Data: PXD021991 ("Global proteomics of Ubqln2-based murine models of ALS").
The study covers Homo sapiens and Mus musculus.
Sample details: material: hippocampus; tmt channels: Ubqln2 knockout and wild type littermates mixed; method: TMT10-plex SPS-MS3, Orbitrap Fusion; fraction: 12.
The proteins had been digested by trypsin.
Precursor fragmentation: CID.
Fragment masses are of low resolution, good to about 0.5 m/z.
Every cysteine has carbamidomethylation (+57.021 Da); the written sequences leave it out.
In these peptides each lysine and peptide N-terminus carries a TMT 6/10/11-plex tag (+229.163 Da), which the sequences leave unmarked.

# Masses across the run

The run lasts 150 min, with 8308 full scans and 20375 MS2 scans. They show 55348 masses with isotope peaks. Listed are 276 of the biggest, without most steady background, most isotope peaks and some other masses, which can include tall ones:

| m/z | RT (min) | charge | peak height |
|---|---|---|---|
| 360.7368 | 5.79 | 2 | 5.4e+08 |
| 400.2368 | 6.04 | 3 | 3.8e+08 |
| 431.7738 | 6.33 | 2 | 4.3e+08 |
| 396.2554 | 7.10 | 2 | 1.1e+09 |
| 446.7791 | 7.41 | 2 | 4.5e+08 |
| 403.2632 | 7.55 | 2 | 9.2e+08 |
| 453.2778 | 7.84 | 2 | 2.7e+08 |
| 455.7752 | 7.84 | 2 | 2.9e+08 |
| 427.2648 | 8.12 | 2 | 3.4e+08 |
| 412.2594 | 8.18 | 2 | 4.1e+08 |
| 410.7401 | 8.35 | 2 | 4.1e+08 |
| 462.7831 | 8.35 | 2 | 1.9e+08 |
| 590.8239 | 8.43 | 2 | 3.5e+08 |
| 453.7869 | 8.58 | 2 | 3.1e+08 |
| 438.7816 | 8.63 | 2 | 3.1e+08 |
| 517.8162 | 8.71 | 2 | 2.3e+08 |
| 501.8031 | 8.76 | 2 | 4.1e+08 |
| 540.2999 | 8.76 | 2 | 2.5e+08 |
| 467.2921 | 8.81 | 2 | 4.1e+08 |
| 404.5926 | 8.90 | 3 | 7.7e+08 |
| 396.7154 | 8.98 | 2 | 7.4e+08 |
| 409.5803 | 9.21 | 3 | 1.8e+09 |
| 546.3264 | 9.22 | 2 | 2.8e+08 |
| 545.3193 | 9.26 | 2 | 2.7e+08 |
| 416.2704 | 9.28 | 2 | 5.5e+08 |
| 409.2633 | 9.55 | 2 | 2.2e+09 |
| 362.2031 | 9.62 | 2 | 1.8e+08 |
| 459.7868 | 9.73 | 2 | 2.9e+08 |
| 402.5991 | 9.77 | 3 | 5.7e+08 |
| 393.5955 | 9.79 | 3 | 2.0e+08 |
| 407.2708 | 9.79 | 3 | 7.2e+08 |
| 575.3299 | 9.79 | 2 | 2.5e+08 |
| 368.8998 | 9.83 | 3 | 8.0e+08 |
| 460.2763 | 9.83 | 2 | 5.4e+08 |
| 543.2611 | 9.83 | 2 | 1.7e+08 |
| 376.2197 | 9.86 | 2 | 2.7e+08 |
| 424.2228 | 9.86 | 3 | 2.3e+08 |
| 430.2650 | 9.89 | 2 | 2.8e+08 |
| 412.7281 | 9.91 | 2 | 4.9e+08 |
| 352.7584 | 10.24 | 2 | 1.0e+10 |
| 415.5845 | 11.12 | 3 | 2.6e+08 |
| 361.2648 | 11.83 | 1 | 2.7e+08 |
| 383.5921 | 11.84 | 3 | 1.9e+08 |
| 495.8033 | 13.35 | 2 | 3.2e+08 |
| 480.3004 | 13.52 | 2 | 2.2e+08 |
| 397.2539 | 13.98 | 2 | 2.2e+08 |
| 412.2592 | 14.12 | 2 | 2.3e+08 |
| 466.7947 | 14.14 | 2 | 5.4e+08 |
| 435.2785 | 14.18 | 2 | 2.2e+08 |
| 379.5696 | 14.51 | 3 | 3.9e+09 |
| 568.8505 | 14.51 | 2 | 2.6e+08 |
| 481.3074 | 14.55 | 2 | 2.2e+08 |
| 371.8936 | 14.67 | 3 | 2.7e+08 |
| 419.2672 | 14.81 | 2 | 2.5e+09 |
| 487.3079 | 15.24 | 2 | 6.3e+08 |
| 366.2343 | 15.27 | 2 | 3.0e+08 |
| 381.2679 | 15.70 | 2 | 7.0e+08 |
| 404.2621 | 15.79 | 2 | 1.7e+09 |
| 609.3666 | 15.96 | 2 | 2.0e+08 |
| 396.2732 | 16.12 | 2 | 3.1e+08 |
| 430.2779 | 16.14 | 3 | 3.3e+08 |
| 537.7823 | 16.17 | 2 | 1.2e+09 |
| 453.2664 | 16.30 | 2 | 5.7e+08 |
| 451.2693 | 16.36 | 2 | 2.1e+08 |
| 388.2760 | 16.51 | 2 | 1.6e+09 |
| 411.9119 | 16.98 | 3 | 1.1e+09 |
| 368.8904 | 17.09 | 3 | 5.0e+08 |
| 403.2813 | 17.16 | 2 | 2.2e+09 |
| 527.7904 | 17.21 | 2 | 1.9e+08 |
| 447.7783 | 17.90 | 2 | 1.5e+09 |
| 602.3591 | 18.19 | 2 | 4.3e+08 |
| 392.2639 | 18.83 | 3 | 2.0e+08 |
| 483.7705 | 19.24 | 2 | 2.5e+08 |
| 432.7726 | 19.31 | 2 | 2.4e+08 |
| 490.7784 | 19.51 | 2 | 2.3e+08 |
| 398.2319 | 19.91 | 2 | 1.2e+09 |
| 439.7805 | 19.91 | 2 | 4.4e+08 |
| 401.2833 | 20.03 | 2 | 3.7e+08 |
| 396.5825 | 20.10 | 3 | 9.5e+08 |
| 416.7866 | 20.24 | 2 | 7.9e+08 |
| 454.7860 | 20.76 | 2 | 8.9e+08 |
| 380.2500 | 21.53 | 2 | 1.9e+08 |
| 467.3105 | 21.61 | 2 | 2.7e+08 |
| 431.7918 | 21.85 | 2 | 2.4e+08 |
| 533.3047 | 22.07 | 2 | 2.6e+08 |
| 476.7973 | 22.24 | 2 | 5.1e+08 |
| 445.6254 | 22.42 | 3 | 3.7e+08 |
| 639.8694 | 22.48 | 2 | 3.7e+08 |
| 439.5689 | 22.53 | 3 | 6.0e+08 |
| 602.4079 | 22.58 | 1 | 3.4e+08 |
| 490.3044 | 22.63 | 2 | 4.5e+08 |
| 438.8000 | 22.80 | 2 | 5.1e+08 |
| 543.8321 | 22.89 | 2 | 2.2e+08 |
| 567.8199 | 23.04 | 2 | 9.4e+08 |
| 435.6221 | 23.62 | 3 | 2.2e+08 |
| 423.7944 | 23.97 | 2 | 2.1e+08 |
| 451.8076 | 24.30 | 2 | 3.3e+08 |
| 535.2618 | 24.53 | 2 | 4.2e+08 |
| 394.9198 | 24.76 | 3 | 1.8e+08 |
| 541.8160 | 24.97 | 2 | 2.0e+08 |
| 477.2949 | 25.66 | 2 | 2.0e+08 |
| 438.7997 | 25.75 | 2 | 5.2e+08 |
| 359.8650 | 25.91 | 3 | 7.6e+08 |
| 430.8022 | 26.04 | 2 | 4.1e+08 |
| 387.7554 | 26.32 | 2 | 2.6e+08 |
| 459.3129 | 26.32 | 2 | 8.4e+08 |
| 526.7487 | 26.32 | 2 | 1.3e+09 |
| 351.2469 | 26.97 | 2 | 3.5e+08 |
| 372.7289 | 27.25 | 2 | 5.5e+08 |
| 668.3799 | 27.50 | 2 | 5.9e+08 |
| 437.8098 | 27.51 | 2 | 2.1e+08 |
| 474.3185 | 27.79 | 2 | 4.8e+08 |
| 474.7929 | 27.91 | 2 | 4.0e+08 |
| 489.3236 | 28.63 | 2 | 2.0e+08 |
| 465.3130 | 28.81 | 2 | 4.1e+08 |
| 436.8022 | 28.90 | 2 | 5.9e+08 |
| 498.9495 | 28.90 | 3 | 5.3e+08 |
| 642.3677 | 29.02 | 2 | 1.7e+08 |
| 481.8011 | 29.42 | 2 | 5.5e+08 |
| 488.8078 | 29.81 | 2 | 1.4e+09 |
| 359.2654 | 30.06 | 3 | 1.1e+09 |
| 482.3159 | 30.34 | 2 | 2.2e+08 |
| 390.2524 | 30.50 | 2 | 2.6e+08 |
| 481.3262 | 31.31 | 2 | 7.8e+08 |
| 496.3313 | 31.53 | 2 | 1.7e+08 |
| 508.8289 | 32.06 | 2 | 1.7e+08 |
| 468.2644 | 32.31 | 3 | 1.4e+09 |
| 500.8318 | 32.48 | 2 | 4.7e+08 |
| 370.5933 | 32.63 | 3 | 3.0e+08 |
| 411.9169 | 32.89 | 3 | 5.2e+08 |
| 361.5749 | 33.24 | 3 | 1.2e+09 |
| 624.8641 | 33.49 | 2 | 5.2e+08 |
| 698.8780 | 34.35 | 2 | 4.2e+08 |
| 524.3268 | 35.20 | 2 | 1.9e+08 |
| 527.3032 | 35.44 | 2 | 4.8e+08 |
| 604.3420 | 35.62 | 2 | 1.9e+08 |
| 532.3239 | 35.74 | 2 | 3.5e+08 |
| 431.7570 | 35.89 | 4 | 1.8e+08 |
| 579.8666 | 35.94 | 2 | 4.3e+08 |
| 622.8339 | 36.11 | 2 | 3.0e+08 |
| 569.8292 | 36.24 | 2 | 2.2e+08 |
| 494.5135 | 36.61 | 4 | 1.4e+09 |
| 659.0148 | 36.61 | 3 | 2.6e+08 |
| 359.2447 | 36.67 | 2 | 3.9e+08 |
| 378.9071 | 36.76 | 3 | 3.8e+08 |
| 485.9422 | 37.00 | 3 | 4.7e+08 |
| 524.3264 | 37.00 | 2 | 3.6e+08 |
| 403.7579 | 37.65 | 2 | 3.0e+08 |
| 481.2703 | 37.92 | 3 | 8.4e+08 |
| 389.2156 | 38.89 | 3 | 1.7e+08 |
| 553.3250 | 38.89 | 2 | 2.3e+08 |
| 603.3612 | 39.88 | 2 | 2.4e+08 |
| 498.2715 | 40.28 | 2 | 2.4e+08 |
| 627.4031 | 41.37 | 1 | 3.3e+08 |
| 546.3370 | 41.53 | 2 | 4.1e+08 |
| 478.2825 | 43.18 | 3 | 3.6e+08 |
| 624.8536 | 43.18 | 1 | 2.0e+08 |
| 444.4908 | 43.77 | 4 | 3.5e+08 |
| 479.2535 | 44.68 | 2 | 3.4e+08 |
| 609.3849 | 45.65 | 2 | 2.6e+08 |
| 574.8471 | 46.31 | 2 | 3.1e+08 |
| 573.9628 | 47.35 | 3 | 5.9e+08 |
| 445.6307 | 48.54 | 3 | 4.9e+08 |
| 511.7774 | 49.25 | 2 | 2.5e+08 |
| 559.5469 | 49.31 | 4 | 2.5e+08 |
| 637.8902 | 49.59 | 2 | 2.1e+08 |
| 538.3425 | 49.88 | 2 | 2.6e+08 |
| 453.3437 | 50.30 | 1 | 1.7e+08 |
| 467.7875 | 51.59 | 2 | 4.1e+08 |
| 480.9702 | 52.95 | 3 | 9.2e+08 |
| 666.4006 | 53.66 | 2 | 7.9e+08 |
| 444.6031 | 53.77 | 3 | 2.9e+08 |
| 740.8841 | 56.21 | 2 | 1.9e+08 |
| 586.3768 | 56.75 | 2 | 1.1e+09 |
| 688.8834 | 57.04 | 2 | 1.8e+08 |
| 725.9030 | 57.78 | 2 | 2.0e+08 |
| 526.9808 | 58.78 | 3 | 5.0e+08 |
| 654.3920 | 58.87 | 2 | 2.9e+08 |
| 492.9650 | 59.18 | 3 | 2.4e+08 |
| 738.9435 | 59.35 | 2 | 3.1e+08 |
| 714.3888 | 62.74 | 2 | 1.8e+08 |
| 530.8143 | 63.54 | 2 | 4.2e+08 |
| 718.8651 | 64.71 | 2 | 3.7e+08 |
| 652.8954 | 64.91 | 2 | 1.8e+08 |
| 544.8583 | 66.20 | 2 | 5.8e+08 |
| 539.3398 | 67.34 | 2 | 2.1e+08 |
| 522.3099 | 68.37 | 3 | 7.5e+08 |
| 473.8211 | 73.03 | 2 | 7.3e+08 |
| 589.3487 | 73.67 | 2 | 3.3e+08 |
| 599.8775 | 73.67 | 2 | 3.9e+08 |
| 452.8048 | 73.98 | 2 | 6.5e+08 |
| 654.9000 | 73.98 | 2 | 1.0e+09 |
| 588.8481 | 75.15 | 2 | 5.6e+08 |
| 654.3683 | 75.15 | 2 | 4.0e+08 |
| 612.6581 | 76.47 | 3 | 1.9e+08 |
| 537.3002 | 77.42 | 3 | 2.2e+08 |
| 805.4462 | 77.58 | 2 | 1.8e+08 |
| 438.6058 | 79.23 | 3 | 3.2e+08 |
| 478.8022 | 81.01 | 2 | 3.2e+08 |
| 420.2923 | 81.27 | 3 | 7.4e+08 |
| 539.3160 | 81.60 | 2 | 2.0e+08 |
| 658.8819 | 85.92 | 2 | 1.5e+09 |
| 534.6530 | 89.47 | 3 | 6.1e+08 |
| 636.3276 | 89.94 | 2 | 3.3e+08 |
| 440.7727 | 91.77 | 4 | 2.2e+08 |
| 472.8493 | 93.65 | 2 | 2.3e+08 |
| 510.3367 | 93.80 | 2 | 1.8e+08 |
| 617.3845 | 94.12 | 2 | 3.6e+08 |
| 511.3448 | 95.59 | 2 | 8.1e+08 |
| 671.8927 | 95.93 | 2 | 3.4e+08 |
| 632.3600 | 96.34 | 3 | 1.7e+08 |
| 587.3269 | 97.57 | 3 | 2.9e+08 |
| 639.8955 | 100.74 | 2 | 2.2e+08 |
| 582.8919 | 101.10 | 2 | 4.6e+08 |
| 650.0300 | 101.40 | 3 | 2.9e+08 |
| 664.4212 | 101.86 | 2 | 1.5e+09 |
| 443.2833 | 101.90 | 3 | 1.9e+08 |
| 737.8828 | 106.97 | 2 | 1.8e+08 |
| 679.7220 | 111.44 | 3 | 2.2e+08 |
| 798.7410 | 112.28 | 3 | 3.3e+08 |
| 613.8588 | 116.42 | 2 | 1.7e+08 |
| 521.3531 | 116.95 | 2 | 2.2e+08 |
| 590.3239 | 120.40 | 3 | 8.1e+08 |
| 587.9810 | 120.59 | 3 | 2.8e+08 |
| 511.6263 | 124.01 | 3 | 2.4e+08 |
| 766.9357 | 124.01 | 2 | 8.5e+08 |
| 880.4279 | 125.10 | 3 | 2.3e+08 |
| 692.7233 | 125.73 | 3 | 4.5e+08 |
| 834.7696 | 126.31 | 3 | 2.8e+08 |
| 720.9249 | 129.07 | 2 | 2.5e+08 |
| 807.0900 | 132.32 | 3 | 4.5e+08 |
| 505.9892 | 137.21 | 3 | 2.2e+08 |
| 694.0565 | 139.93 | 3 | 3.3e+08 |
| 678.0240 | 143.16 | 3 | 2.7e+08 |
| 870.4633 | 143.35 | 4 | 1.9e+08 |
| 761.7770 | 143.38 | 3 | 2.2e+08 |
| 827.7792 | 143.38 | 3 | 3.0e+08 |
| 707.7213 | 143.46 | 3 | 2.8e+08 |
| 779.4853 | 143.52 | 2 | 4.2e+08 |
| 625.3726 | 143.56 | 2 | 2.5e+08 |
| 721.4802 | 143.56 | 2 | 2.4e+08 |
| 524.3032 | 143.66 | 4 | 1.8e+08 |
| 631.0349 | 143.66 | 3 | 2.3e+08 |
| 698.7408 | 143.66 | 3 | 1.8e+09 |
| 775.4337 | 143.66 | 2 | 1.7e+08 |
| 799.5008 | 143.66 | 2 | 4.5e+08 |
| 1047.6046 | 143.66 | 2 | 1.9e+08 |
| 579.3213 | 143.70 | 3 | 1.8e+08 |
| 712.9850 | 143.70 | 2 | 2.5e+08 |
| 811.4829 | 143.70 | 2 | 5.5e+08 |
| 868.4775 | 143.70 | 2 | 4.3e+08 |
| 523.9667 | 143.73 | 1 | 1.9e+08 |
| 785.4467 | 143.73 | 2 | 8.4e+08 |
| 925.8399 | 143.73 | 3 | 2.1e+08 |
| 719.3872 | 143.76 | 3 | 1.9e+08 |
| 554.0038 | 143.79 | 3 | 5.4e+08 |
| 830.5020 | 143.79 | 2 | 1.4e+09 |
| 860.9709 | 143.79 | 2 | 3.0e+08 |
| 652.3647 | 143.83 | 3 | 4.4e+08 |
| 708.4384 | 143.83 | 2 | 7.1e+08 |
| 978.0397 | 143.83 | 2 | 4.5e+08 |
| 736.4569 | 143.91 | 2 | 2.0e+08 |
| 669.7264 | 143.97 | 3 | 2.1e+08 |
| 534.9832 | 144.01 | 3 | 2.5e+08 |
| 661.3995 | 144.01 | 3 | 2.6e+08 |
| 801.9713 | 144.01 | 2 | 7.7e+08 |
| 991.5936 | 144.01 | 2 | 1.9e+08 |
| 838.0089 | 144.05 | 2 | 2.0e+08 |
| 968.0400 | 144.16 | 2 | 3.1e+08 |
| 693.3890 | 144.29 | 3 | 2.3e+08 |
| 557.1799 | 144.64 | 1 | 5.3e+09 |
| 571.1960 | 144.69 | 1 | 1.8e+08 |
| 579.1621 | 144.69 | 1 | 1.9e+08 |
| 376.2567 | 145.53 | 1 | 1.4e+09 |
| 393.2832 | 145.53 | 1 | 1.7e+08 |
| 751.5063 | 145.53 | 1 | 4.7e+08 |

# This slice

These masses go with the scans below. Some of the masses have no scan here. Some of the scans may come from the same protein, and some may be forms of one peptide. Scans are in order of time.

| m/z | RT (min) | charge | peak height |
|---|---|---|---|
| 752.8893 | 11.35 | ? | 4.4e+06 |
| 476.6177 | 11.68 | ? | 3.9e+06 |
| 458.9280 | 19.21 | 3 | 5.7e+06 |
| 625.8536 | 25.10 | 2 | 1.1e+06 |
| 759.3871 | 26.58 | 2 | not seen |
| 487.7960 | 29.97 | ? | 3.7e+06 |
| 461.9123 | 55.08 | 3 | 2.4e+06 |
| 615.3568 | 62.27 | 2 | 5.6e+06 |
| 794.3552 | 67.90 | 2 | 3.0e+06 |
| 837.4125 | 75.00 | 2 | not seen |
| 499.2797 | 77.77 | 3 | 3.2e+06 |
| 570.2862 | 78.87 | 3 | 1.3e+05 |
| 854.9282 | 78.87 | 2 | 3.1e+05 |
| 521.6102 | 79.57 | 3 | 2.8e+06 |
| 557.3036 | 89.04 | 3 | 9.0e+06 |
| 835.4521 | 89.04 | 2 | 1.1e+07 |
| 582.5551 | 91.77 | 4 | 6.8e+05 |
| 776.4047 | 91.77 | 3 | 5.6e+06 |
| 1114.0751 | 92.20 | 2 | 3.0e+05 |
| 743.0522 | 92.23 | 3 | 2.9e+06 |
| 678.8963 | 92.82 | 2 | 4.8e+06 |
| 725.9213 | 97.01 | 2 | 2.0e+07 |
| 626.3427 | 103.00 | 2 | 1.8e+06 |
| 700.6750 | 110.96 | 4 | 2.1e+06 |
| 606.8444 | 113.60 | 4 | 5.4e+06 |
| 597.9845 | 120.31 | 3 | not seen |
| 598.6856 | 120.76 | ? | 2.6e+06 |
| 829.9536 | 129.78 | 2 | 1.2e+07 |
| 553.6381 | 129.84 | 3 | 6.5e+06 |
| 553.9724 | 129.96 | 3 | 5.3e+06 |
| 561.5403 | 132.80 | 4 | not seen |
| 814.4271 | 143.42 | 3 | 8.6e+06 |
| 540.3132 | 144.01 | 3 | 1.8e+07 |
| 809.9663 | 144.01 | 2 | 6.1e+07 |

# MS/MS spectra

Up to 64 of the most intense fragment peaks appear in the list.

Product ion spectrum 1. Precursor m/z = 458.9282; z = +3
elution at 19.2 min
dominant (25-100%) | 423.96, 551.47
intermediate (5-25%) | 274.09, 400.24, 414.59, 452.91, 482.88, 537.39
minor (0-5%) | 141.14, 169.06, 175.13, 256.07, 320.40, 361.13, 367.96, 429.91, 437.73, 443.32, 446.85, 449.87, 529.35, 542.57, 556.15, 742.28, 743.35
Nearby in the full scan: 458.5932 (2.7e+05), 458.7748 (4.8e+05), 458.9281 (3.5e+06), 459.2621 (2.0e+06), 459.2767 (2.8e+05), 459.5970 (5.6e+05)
Top candidate: VGPRPVEHPAS
P(correct): 80%
Runners-up: anything else 20%
Protein: KICSTOR complex protein kaptin (Kptn, Q8VCX6), if the peptide is right
Peak annotations:
y3	274.09
y8 2+	446.85
b7 2+	482.88
b8 2+	551.47
b9 3+	400.24
b10 3+	423.96
y3-H2O	256.07
y8-H2O 2+	437.73
p-H2O 3+	452.91

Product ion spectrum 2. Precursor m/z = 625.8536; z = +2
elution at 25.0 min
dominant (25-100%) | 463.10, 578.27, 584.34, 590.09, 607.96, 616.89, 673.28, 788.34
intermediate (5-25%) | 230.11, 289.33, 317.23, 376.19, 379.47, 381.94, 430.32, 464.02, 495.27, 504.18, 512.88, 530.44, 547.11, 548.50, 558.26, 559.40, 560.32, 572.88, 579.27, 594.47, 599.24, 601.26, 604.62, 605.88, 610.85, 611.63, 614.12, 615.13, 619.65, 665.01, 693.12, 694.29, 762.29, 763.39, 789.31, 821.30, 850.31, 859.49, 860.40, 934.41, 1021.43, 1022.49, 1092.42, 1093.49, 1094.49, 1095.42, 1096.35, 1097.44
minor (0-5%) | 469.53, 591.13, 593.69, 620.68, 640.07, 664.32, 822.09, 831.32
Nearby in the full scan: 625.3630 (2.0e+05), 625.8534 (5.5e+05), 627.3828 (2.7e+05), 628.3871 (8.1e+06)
Top candidate: SLQDDSK
P(correct): 99%
Runners-up: -
Protein: Bridge-like lipid transfer protein family member 2 (Bltp2, Q5SYL3)
Peak annotations:
y1	376.19
y2	463.10
y3	578.27
y5	821.30
y6	934.41
b1	317.23
b2	430.32
b3	558.26
b4	673.28
b5	788.34
p-H2O 2+	616.89
y2 isotope	464.02
y3 isotope	579.27
b5 isotope	789.31

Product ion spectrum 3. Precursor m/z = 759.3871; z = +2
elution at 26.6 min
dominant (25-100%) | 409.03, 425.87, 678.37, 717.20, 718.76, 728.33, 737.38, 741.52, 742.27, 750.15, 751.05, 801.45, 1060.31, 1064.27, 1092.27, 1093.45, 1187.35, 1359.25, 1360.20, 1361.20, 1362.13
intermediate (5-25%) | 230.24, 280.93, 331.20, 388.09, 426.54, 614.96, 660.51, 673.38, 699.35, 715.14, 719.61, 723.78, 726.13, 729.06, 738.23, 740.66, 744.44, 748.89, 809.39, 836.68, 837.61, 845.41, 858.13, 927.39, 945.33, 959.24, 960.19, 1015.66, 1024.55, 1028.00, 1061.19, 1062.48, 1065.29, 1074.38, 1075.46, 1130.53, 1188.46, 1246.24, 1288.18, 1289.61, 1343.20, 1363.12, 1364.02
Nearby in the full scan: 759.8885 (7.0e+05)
Top candidate: TGGGGNQGSFPGPR
P(correct): 99%
Runners-up: -
Protein: Leucine zipper putative tumor suppressor 3 (Lzts3, A2AHG0)
Peak annotations:
y4	425.87
y7	717.20
y8	845.41
y9	959.24
y12	1130.53
y13	1187.35
b1	331.20
b2	388.09
b6	673.38
b8	858.13
b9	945.33
b10	1092.27
b9-H2O	927.39
b10-H2O	1074.38
p-H2O 2+	750.15
p-NH3 2+	751.05
b10 isotope	1093.45
y13 isotope	1188.46

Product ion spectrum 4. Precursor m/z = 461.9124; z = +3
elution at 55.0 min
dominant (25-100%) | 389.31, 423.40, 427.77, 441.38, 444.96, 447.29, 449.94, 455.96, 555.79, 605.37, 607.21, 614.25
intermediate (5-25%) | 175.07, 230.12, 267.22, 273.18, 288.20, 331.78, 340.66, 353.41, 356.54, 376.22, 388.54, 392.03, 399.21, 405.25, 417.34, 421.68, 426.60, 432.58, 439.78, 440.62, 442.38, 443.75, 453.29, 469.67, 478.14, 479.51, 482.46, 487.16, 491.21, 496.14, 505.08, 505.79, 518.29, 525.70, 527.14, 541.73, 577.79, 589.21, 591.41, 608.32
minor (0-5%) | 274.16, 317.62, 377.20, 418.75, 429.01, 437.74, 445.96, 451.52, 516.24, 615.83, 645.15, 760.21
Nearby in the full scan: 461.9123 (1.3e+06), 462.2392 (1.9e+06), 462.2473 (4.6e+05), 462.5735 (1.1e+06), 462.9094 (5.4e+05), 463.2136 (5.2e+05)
Top candidate: FREDEGFVR
P(correct): 99%
Runners-up: -
Protein: Potassium voltage-gated channel subfamily A member 4 (Kcna4, Q61423)
Peak annotations:
y1	175.07
y4	478.14
y5	607.21
y7 2+	426.60
b4 2+	389.31
b6 2+	482.46
b7 2+	555.79
b8 2+	605.37
b2-NH3	516.24
p-H2O 3+	455.96
y5 isotope	608.32

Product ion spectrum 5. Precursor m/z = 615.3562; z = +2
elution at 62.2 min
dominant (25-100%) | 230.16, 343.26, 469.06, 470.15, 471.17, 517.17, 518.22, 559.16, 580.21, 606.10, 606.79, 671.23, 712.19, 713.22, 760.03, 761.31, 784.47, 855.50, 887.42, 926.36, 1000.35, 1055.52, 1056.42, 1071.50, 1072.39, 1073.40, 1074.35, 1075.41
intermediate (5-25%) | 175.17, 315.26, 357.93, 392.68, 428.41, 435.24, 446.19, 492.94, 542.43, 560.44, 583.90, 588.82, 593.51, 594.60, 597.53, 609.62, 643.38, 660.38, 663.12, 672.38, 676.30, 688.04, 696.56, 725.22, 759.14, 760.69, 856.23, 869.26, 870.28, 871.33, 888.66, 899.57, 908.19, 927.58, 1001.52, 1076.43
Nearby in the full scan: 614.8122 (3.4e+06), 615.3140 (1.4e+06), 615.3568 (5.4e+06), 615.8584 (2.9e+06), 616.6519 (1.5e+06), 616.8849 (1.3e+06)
Top candidate: LQAELAAER
P(correct): 99%
Runners-up: -
Protein: Leucine zipper putative tumor suppressor 3 (Lzts3, A2AHG0)
Peak annotations:
y1	175.17
y4	446.19
y5	559.16
y7	759.14
y8	887.42
b1	343.26
b3	542.43
b4	671.23
b5	784.47
b6	855.50
b7	926.36
b8	1055.52
y8-H2O 2+	435.24
a1	315.26
a4	643.38
p-H2O 2+	606.10
b4 isotope	672.38
b8 isotope	1056.42

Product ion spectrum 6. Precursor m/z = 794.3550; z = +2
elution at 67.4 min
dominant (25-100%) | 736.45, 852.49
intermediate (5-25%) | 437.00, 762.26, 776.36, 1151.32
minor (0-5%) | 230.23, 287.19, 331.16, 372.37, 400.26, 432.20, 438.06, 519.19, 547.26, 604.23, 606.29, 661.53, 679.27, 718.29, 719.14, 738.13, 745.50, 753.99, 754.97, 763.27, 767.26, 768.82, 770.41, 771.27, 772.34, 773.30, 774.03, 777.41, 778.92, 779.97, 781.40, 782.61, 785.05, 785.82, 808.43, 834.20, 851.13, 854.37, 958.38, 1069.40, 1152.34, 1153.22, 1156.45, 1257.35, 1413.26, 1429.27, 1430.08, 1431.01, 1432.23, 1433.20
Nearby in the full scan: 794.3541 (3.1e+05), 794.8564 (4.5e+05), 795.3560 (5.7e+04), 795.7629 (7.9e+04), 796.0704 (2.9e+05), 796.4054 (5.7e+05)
Top candidate: TTSSMDPSDMMR
P(correct): 99%
Runners-up: -
Protein: MAP/microtubule affinity-regulating kinase 3 (Mark3, Q03141)
Peak annotations:
y3	437.00
y6	736.45
b6	852.49
b9	1151.32
b11	1413.26
y3 isotope	438.06
b9 isotope	1152.34

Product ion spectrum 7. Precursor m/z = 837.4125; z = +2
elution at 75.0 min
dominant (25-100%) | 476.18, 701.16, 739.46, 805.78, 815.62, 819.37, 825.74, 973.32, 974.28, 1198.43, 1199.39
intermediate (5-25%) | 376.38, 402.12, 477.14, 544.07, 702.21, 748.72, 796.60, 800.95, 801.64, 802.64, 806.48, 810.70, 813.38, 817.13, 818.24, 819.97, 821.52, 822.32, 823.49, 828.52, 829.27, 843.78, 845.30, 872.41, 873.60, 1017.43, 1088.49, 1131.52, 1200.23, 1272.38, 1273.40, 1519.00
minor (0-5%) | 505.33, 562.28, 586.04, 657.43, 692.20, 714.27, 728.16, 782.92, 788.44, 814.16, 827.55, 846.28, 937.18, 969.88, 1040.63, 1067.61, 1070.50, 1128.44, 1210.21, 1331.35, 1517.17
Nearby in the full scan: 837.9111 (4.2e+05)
Top candidate: TAPSAGMQPQPSLC
P(correct): 99%
Runners-up: -
Protein: Calcium/calmodulin-dependent protein kinase type II subunit gamma (CAMK2G, Q13555, Homo sapiens)
Peak annotations:
y4	476.18
y6	701.16
y7	829.27
y9	1017.43
y10	1088.49
y12	1272.38
b2	402.12
b6	714.27
b7	845.30
b8	973.32
b9	1070.50
b10	1198.43
p-H2O 2+	828.52
y4 isotope	477.14
y6 isotope	702.21
b7 isotope	846.28
b8 isotope	974.28
b10 isotope	1199.39
y12 isotope	1273.40

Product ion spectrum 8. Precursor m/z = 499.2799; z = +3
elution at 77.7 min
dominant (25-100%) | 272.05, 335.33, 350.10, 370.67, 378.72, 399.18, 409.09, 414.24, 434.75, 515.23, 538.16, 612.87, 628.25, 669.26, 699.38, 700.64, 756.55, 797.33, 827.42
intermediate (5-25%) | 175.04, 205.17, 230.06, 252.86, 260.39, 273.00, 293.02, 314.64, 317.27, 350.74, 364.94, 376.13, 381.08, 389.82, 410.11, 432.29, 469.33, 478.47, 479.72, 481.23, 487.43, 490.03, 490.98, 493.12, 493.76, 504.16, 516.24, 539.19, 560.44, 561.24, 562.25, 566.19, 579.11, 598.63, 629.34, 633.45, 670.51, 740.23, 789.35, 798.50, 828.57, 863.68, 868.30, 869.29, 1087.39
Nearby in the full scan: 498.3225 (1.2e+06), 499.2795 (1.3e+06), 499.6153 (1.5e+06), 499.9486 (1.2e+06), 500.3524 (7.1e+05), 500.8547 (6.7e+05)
Top candidate: ATLIAGAMEHPR
P(correct): 99%
Runners-up: -
Protein: Low-density lipoprotein receptor-related protein 1B (Lrp1b, Q9JI18)
Peak annotations:
y1	175.04
y2	272.05
y3	409.09
y3 2+	205.17
y4	538.16
y5	669.26
y5 2+	335.33
y6	740.23
y6 2+	370.67
y7	797.33
y7 2+	399.18
y8	868.30
y8 2+	434.75
y9 2+	490.98
y11 2+	598.63
b3	515.23
b4	628.25
b4 2+	314.64
b5	699.38
b6 2+	378.72
b7	827.42
b7 2+	414.24
b8 2+	479.72
b9	1087.39
b10 2+	612.87
y3 isotope	410.11
b3 isotope	516.24
y4 isotope	539.19
b4 isotope	629.34
y7 isotope	798.50
b7 isotope	828.57
y8 isotope	869.29

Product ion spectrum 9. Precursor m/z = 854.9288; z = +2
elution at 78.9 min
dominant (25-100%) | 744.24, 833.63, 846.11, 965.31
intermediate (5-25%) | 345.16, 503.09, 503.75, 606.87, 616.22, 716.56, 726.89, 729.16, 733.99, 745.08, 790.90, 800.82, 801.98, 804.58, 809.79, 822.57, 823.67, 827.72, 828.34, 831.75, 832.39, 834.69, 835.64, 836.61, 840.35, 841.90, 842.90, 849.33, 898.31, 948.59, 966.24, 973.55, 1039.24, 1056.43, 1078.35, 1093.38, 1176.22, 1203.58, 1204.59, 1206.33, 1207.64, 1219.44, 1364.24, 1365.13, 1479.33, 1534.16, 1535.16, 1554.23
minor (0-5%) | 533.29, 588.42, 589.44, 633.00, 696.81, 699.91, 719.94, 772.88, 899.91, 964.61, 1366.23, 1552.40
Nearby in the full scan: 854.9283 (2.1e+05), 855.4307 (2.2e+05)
Top candidate: DGTLQPGSAYWER
P(correct): 99%
Runners-up: -
Protein: Immunoglobulin superfamily member 3 (Igsf3, Q6ZQA6)
Peak annotations:
y8	965.31
y9	1093.38
y10	1206.33
b1	345.16
b3	503.09
b4	616.22
b5	744.24
b7	898.31
b9	1056.43
b10	1219.44
p-H2O 2+	846.11
b5 isotope	745.08
y8 isotope	966.24

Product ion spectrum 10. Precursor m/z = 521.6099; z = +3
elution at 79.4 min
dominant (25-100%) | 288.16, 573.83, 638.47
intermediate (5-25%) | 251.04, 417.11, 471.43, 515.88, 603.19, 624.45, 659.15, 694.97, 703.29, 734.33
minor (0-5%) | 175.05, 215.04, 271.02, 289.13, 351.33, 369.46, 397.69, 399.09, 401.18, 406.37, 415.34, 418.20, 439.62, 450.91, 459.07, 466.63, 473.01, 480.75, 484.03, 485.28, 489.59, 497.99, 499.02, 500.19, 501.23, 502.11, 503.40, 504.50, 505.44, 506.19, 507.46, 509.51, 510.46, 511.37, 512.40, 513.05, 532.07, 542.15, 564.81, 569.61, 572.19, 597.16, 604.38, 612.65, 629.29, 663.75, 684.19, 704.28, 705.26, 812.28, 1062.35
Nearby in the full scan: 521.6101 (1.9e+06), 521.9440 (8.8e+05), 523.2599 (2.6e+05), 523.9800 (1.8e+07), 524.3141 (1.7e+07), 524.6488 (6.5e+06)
Top candidate: RDLSQMADELR
P(correct): 99%
Runners-up: -
Protein: N-alpha-acetyltransferase 11 (NAA11, Q9BSU3, Homo sapiens)
Peak annotations:
y1	175.05
y2	288.16
y3	417.11
y5	603.19
y6	734.33
b2	501.23
b2 2+	251.04
b5 2+	415.34
b6 2+	480.75
b8 2+	573.83
b9 2+	638.47
b10 2+	694.97
b9-H2O 2+	629.29
p-H2O 3+	515.88
y3 isotope	418.20
y5 isotope	604.38

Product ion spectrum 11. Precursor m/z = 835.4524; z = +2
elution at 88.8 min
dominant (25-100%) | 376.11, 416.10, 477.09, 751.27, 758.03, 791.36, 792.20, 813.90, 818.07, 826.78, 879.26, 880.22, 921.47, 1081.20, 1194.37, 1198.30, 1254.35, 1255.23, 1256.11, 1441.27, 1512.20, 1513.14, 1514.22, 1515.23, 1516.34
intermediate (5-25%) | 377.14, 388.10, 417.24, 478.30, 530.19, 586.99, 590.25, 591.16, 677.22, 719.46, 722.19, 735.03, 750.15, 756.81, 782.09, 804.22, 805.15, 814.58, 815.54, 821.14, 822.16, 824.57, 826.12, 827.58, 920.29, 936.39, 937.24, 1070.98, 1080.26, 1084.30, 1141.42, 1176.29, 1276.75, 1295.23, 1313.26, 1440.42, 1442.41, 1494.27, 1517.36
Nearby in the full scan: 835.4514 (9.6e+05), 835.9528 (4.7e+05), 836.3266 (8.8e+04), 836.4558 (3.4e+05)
Top candidate: WGGGYEGGSLTK
P(correct): 99%
Runners-up: -
Protein: Diacylglycerol kinase gamma (Dgkg, Q91WG7)
Peak annotations:
y1	376.11
y2	477.09
y3	590.25
y4	677.22
y6	791.36
y7	920.29
y11	1254.35
b1	416.10
b3	530.19
b5	750.15
b6	879.26
b7	936.39
b9	1080.26
a1	388.10
a5	722.19
p-H2O 2+	826.78
y1 isotope	377.14
b1 isotope	417.24

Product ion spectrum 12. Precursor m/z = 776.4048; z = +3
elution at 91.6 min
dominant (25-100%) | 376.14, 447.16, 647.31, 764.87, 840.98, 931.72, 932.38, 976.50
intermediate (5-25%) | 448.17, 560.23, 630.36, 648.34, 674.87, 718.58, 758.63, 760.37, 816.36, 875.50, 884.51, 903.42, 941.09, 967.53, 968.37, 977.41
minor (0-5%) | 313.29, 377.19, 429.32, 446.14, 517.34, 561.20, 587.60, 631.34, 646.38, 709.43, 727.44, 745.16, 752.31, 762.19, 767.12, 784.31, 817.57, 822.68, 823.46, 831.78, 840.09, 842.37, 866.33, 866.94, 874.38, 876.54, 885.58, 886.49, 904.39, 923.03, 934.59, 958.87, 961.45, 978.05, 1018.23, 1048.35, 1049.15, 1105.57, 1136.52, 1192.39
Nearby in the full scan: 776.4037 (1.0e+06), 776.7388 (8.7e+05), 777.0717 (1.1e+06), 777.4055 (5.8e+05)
Top candidate: SAELDASDSSSSSNLSLAK
P(correct): 99%
Runners-up: -
Protein: MAP/microtubule affinity-regulating kinase 3 (Mark3, Q03141)
Peak annotations:
y1	376.14
y2	447.16
y3	560.23
y4	647.31
y5	760.37
y6	874.38
y7	961.45
b6	816.36
b7	903.42
b10	1192.39
b14 2+	784.31
b15 2+	840.98
b16 2+	884.51
b17 2+	941.09
b18 2+	976.50
b12-H2O 2+	674.87
b16-H2O 2+	875.50
b17-H2O 2+	932.38
b18-H2O 2+	967.53
y1 isotope	377.19
y2 isotope	448.17
y3 isotope	561.20
y4 isotope	648.34
b7 isotope	904.39

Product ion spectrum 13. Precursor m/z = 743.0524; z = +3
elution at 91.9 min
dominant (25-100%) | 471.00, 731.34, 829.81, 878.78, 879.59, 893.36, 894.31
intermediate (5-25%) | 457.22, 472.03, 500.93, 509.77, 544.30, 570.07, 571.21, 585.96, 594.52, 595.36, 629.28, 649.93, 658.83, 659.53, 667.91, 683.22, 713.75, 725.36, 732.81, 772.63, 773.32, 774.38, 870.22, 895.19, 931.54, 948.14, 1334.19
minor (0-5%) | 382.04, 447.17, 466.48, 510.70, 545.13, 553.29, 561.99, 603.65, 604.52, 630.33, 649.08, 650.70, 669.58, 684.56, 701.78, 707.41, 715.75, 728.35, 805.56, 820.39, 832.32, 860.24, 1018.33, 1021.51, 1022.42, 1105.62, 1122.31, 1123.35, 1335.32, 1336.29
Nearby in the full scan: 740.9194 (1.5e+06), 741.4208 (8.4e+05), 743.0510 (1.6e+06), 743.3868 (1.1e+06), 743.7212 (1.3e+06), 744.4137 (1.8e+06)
Top candidate: VNSVGSSASSTQPLLVHEDA
P(correct): 99%
Runners-up: -
Protein: Mast/stem cell growth factor receptor Kit (Kit, P05532)
Peak annotations:
y4	471.00
y5	570.07
y6	683.22
y8	893.36
y8 2+	447.17
y9	1021.51
b4	629.28
b6	773.32
b8	931.54
b12 2+	667.91
b15 2+	829.81
b16 2+	878.78
b10-H2O 2+	544.30
b15-H2O 2+	820.39
y4 isotope	472.03
b4 isotope	630.33
b6 isotope	774.38
y8 isotope	894.31

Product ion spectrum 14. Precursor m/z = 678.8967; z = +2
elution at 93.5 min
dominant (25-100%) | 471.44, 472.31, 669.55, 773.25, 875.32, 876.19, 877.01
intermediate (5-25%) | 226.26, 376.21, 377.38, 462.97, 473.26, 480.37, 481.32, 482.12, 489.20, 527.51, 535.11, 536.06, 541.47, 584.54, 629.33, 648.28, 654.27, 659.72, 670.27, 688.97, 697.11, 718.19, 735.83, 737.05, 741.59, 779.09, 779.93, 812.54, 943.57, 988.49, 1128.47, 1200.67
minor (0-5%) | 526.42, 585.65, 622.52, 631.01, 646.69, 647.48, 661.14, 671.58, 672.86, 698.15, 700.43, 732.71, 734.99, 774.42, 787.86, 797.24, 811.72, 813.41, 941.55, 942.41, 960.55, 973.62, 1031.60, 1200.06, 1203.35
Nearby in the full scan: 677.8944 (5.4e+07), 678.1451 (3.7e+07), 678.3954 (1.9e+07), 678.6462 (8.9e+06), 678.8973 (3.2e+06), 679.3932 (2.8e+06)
Top candidate: no confident match

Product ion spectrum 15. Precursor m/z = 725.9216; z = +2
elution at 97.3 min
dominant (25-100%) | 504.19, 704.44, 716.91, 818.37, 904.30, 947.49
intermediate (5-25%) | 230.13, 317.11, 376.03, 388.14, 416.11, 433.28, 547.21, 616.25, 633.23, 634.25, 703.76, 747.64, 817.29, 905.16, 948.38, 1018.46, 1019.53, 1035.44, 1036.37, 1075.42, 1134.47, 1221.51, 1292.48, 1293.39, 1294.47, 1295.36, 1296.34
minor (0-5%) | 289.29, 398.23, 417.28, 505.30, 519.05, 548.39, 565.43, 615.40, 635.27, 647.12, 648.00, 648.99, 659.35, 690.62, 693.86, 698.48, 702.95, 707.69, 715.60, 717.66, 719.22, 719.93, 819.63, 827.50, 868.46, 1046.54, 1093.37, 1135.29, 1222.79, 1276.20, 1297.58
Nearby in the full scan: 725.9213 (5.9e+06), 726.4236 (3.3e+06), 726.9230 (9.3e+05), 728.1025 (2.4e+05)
Top candidate: SVMSLAEAGK
P(correct): 99%
Runners-up: -
Protein: Calretinin (Calb2, Q08331)
Peak annotations:
y1	376.03
y2	433.28
y3	504.19
y4	633.23
y5	704.44
y6	817.29
y7	904.30
y8	1035.44
y9	1134.47
b1	317.11
b2	416.11
b3	547.21
b4	634.25
b6	818.37
b7	947.49
b8	1018.46
b9	1075.42
y4-H2O	615.40
b2-H2O	398.23
a1	289.29
a2	388.14
p-H2O 2+	716.91
b2 isotope	417.28
y3 isotope	505.30
b3 isotope	548.39
b4 isotope	635.27
y7 isotope	905.16
b7 isotope	948.38
b8 isotope	1019.53
y8 isotope	1036.37
y9 isotope	1135.29

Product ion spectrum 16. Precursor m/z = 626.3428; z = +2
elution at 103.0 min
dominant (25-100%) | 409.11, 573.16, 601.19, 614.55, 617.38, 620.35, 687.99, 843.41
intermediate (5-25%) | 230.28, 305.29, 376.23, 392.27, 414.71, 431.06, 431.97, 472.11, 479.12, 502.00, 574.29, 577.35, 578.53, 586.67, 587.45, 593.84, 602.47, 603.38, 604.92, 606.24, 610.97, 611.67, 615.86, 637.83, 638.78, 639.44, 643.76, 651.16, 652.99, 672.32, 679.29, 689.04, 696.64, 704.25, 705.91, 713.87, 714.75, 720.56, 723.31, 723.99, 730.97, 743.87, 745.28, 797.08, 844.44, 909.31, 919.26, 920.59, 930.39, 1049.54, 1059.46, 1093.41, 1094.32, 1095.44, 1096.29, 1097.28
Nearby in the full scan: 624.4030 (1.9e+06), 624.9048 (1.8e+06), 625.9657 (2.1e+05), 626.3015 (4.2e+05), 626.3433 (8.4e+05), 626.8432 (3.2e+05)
Top candidate: LEEIESFR
P(correct): 95%
Runners-up: -
Protein: ERC protein 2 (Erc2, Q6PH08)
Peak annotations:
y3	409.11
y5	651.16
y7	909.31
b2	472.11
b3	601.19
b5	843.41
b6	930.39
b7-H2O	1059.46
a3	573.16
a7	1049.54
p-H2O 2+	617.38
b5 isotope	844.44

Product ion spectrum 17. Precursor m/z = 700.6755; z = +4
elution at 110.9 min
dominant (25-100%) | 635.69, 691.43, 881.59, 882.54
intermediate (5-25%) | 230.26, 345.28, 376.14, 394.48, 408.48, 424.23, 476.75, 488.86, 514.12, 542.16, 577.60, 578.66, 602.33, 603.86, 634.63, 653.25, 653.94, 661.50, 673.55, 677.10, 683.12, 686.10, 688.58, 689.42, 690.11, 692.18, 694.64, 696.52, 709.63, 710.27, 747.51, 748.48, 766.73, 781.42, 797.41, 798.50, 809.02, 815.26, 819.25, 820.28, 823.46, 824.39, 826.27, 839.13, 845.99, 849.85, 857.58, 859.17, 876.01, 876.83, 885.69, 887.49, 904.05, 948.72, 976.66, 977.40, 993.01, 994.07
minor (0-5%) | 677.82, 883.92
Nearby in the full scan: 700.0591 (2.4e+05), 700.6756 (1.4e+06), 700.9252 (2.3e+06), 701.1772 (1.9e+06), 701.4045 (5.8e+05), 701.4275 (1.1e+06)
Top candidate: DLKPNGANILVTEENKK
P(correct): 99%
Runners-up: -
Protein: E3 ubiquitin-protein ligase HUWE1 (Huwe1, Q7TMY8)
Peak annotations:
y1	376.14
y4	976.66
y4 2+	488.86
y6 2+	603.86
y8 2+	710.27
y9 2+	766.73
y10 2+	823.46
y11 2+	859.17
y12 2+	887.49
y14 2+	993.01
b1	345.28
b3 2+	408.48
b9 2+	691.43
b14 2+	977.40
b16 3+	809.02
b12-H2O 2+	839.13
b11 2+ or b3-H2O	797.41
p-H2O 4+	696.52

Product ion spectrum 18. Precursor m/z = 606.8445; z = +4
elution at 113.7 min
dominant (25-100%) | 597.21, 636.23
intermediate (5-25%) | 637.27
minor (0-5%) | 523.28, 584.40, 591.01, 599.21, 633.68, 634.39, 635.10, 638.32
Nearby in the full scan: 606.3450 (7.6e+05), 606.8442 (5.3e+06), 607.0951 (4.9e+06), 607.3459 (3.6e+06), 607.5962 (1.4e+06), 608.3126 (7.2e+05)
Top candidate: QYDPHKPISYDVFK
P(correct): 90%
Runners-up: -
Protein: Diacylglycerol kinase gamma (Dgkg, Q91WG7)
Peak annotations:
y2	523.28
y11 3+	597.21
b3	636.23
b3 isotope	637.27

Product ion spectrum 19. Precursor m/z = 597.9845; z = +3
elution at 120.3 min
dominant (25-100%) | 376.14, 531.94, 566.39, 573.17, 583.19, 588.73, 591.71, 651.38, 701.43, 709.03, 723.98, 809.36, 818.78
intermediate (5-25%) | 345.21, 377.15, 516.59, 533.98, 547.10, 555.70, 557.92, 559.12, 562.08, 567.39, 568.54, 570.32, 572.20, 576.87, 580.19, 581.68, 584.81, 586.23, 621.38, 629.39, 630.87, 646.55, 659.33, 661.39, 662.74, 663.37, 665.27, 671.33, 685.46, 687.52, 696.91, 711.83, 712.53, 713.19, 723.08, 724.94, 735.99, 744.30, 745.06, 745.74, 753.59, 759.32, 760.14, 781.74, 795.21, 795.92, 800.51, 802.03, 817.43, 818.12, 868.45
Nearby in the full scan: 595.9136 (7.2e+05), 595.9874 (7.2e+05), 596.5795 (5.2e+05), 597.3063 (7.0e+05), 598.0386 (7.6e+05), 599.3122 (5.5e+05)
Top candidate: unassigned

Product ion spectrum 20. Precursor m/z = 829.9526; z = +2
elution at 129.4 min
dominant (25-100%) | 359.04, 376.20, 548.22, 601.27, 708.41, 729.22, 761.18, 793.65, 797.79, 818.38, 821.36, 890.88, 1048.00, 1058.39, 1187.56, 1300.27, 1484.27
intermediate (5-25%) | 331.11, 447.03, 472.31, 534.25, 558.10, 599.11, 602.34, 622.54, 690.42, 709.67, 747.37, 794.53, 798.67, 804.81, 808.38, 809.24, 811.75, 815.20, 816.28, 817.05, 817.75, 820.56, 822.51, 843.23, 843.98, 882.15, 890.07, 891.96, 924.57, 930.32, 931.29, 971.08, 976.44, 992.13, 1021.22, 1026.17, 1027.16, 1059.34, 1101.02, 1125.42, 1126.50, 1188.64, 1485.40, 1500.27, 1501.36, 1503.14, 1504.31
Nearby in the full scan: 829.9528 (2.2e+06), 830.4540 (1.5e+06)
Top candidate: EIEQSPLVMLDR
P(correct): 99%
Runners-up: -
Protein: Diacylglycerol kinase gamma (Dgkg, Q91WG7)
Peak annotations:
y4	534.25
y7	843.23
y8	930.32
y9	1058.39
y10	1187.56
y11	1300.27
b1	359.04
b2	472.31
b3	601.27
b4	729.22
b5	816.28
b8	1125.42
a1	331.11
y8 isotope	931.29
y9 isotope	1059.34
b8 isotope	1126.50
y10 isotope	1188.64

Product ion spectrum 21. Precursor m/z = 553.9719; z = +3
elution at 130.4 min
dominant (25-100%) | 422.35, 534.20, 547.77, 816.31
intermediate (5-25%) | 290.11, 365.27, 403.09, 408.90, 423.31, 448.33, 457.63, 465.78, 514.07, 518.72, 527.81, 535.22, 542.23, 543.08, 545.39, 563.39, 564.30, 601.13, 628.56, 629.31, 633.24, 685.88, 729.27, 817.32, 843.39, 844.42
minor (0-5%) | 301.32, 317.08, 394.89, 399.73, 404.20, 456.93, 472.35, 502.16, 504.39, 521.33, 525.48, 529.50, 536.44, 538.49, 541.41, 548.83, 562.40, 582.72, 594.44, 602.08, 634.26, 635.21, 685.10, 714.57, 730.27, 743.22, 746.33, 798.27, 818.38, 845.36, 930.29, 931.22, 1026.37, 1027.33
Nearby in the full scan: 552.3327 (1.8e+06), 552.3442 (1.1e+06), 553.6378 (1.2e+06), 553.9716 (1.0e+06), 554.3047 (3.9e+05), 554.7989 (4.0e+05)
Top candidate: EIEQSPLVMLDR as its M+1 isotope
P(correct): 99%
Runners-up: -
Protein: Diacylglycerol kinase gamma (Dgkg, Q91WG7)
Peak annotations:
y2	290.11
y3	403.09
y4	534.20
y5	633.24
y5 2+	317.08
y6	746.33
y7	843.39
y7 2+	422.35
y8 2+	465.78
b2	472.35
b4	729.27
b5	816.31
b7 2+	514.07
b8 2+	563.39
b9 2+	629.31
b10 2+	685.88
b6-H2O 2+	448.33
p-H2O 3+	547.77
y3 isotope	404.20
y4 isotope	535.22
y5 isotope	634.26
b4 isotope	730.27
b5 isotope	817.32

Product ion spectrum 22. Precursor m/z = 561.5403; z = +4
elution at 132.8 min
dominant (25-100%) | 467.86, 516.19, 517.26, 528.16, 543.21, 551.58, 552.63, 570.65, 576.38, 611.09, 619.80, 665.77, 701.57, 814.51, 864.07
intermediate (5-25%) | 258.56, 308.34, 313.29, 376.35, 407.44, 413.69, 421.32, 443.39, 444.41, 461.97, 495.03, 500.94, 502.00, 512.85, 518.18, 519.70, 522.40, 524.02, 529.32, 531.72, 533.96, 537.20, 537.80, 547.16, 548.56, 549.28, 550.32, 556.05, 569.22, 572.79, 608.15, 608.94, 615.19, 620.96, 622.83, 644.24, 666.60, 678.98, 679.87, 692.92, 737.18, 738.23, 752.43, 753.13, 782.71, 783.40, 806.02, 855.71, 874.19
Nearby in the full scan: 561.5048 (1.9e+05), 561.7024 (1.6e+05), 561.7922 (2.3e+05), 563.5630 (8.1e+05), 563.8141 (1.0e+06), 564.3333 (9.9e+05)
Top candidate: ANIPIM[Oxidation]DTGENPEVPFPR as its M+1 isotope
P(correct): 80%
Runners-up: anything else 20%
Protein: V-type proton ATPase 116 kDa subunit a 1 (Atp6v0a1, Q9Z1G4), if the peptide is right
Peak annotations:
y4	516.19
y5	615.19
y5 2+	308.34
y7 2+	421.32
y9 2+	543.21
b3	528.16
b5	738.23
b10 2+	644.24
b11 2+	701.57
b13 2+	814.51
b14 2+	864.07
y4 isotope	517.26
b3 isotope	529.32

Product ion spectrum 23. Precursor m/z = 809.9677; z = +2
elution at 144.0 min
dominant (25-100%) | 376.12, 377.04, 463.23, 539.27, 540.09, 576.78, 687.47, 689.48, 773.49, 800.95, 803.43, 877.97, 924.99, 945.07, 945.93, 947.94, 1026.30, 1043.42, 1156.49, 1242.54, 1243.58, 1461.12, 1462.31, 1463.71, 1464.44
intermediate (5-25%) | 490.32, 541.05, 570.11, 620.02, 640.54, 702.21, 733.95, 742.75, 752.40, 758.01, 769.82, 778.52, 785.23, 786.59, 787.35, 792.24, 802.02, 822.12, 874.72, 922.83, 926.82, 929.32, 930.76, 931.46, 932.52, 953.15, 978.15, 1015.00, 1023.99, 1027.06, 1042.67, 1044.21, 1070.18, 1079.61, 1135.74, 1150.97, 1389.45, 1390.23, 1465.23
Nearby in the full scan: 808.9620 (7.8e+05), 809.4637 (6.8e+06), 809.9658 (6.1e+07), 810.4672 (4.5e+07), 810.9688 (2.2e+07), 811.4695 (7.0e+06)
Top candidate: FYFENLLSK
P(correct): 99%
Runners-up: -
Protein: Calcium/calmodulin-dependent protein kinase type II subunit gamma (CAMK2G, Q13555, Homo sapiens)
Peak annotations:
y1	376.12
y2	463.23
y4	689.48
y5	803.43
y6	932.52
y7	1079.61
y8	1242.54
b2	540.09
b3	687.47
b6	1043.42
b7	1156.49
p-H2O 2+	800.95
b2 isotope	541.05

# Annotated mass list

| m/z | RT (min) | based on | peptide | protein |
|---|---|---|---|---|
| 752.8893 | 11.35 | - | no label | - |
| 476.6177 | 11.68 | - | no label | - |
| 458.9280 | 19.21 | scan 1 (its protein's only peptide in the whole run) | VGPRPVEHPAS (uncertain) | Kptn, if the peptide is right (rests on one peptide) |
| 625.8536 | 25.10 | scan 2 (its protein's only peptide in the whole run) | SLQDDSK | Bltp2 (rests on one peptide) |
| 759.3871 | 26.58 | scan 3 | TGGGGNQGSFPGPR | Lzts3 |
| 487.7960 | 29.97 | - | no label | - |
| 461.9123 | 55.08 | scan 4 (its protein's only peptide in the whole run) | FREDEGFVR | Kcna4 (rests on one peptide) |
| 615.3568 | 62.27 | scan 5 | LQAELAAER | Lzts3 |
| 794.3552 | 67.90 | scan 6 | TTSSMDPSDMMR | Mark3 |
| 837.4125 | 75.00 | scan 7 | TAPSAGMQPQPSLC | CAMK2G |
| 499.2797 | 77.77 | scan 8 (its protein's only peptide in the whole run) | ATLIAGAMEHPR | Lrp1b (rests on one peptide) |
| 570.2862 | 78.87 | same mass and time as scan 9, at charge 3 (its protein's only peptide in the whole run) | DGTLQPGSAYWER | Igsf3 (rests on one peptide) |
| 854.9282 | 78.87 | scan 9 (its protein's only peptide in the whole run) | DGTLQPGSAYWER | Igsf3 (rests on one peptide) |
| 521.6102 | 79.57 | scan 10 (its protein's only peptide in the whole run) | RDLSQMADELR | NAA11 (rests on one peptide) |
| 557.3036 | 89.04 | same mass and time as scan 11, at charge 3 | WGGGYEGGSLTK | Dgkg |
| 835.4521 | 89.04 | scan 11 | WGGGYEGGSLTK | Dgkg |
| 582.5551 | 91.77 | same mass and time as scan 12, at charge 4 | SAELDASDSSSSSNLSLAK | Mark3 |
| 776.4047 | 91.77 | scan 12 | SAELDASDSSSSSNLSLAK | Mark3 |
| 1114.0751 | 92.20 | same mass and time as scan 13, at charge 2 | VNSVGSSASSTQPLLVHEDA | Kit |
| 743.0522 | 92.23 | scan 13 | VNSVGSSASSTQPLLVHEDA | Kit |
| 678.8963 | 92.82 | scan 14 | no label | - |
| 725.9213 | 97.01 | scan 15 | SVMSLAEAGK | Calb2 |
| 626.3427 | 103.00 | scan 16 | LEEIESFR | Erc2 |
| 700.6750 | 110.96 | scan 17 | DLKPNGANILVTEENKK | Huwe1 |
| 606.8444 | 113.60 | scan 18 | QYDPHKPISYDVFK | Dgkg |
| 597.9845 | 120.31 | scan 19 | no label | - |
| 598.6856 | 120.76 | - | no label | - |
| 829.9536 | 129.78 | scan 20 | EIEQSPLVMLDR | Dgkg |
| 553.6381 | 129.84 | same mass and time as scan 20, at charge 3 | EIEQSPLVMLDR | Dgkg |
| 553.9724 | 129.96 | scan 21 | EIEQSPLVMLDR as its M+1 isotope | Dgkg |
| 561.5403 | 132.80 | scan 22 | ANIPIM[Oxidation]DTGENPEVPFPR as its M+1 isotope (uncertain) | Atp6v0a1, if the peptide is right |
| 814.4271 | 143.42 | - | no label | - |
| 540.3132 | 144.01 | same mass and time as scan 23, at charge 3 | FYFENLLSK | CAMK2G |
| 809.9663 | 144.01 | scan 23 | FYFENLLSK | CAMK2G |

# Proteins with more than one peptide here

- Scans 3 and 5: 2 peptides of Leucine zipper putative tumor suppressor 3 (Lzts3, A2AHG0). These scans cover residues 89-102 and 607-615 of its 700 residues.
- Scans 6 and 12: 2 peptides of MAP/microtubule affinity-regulating kinase 3 (Mark3, Q03141). These scans cover residues 368-386 and 666-677 of its 753 residues.
- Scans 7 and 23: 2 peptides of Calcium/calmodulin-dependent protein kinase type II subunit gamma (CAMK2G, Q13555, Homo sapiens). These scans cover residues 408-421 and 477-485 of its 558 residues.
- Scans 11, 18, 20 and 21: 3 peptides of Diacylglycerol kinase gamma (Dgkg, Q91WG7). These scans cover residues 43-56, 528-539 and 543-554 of its 788 residues.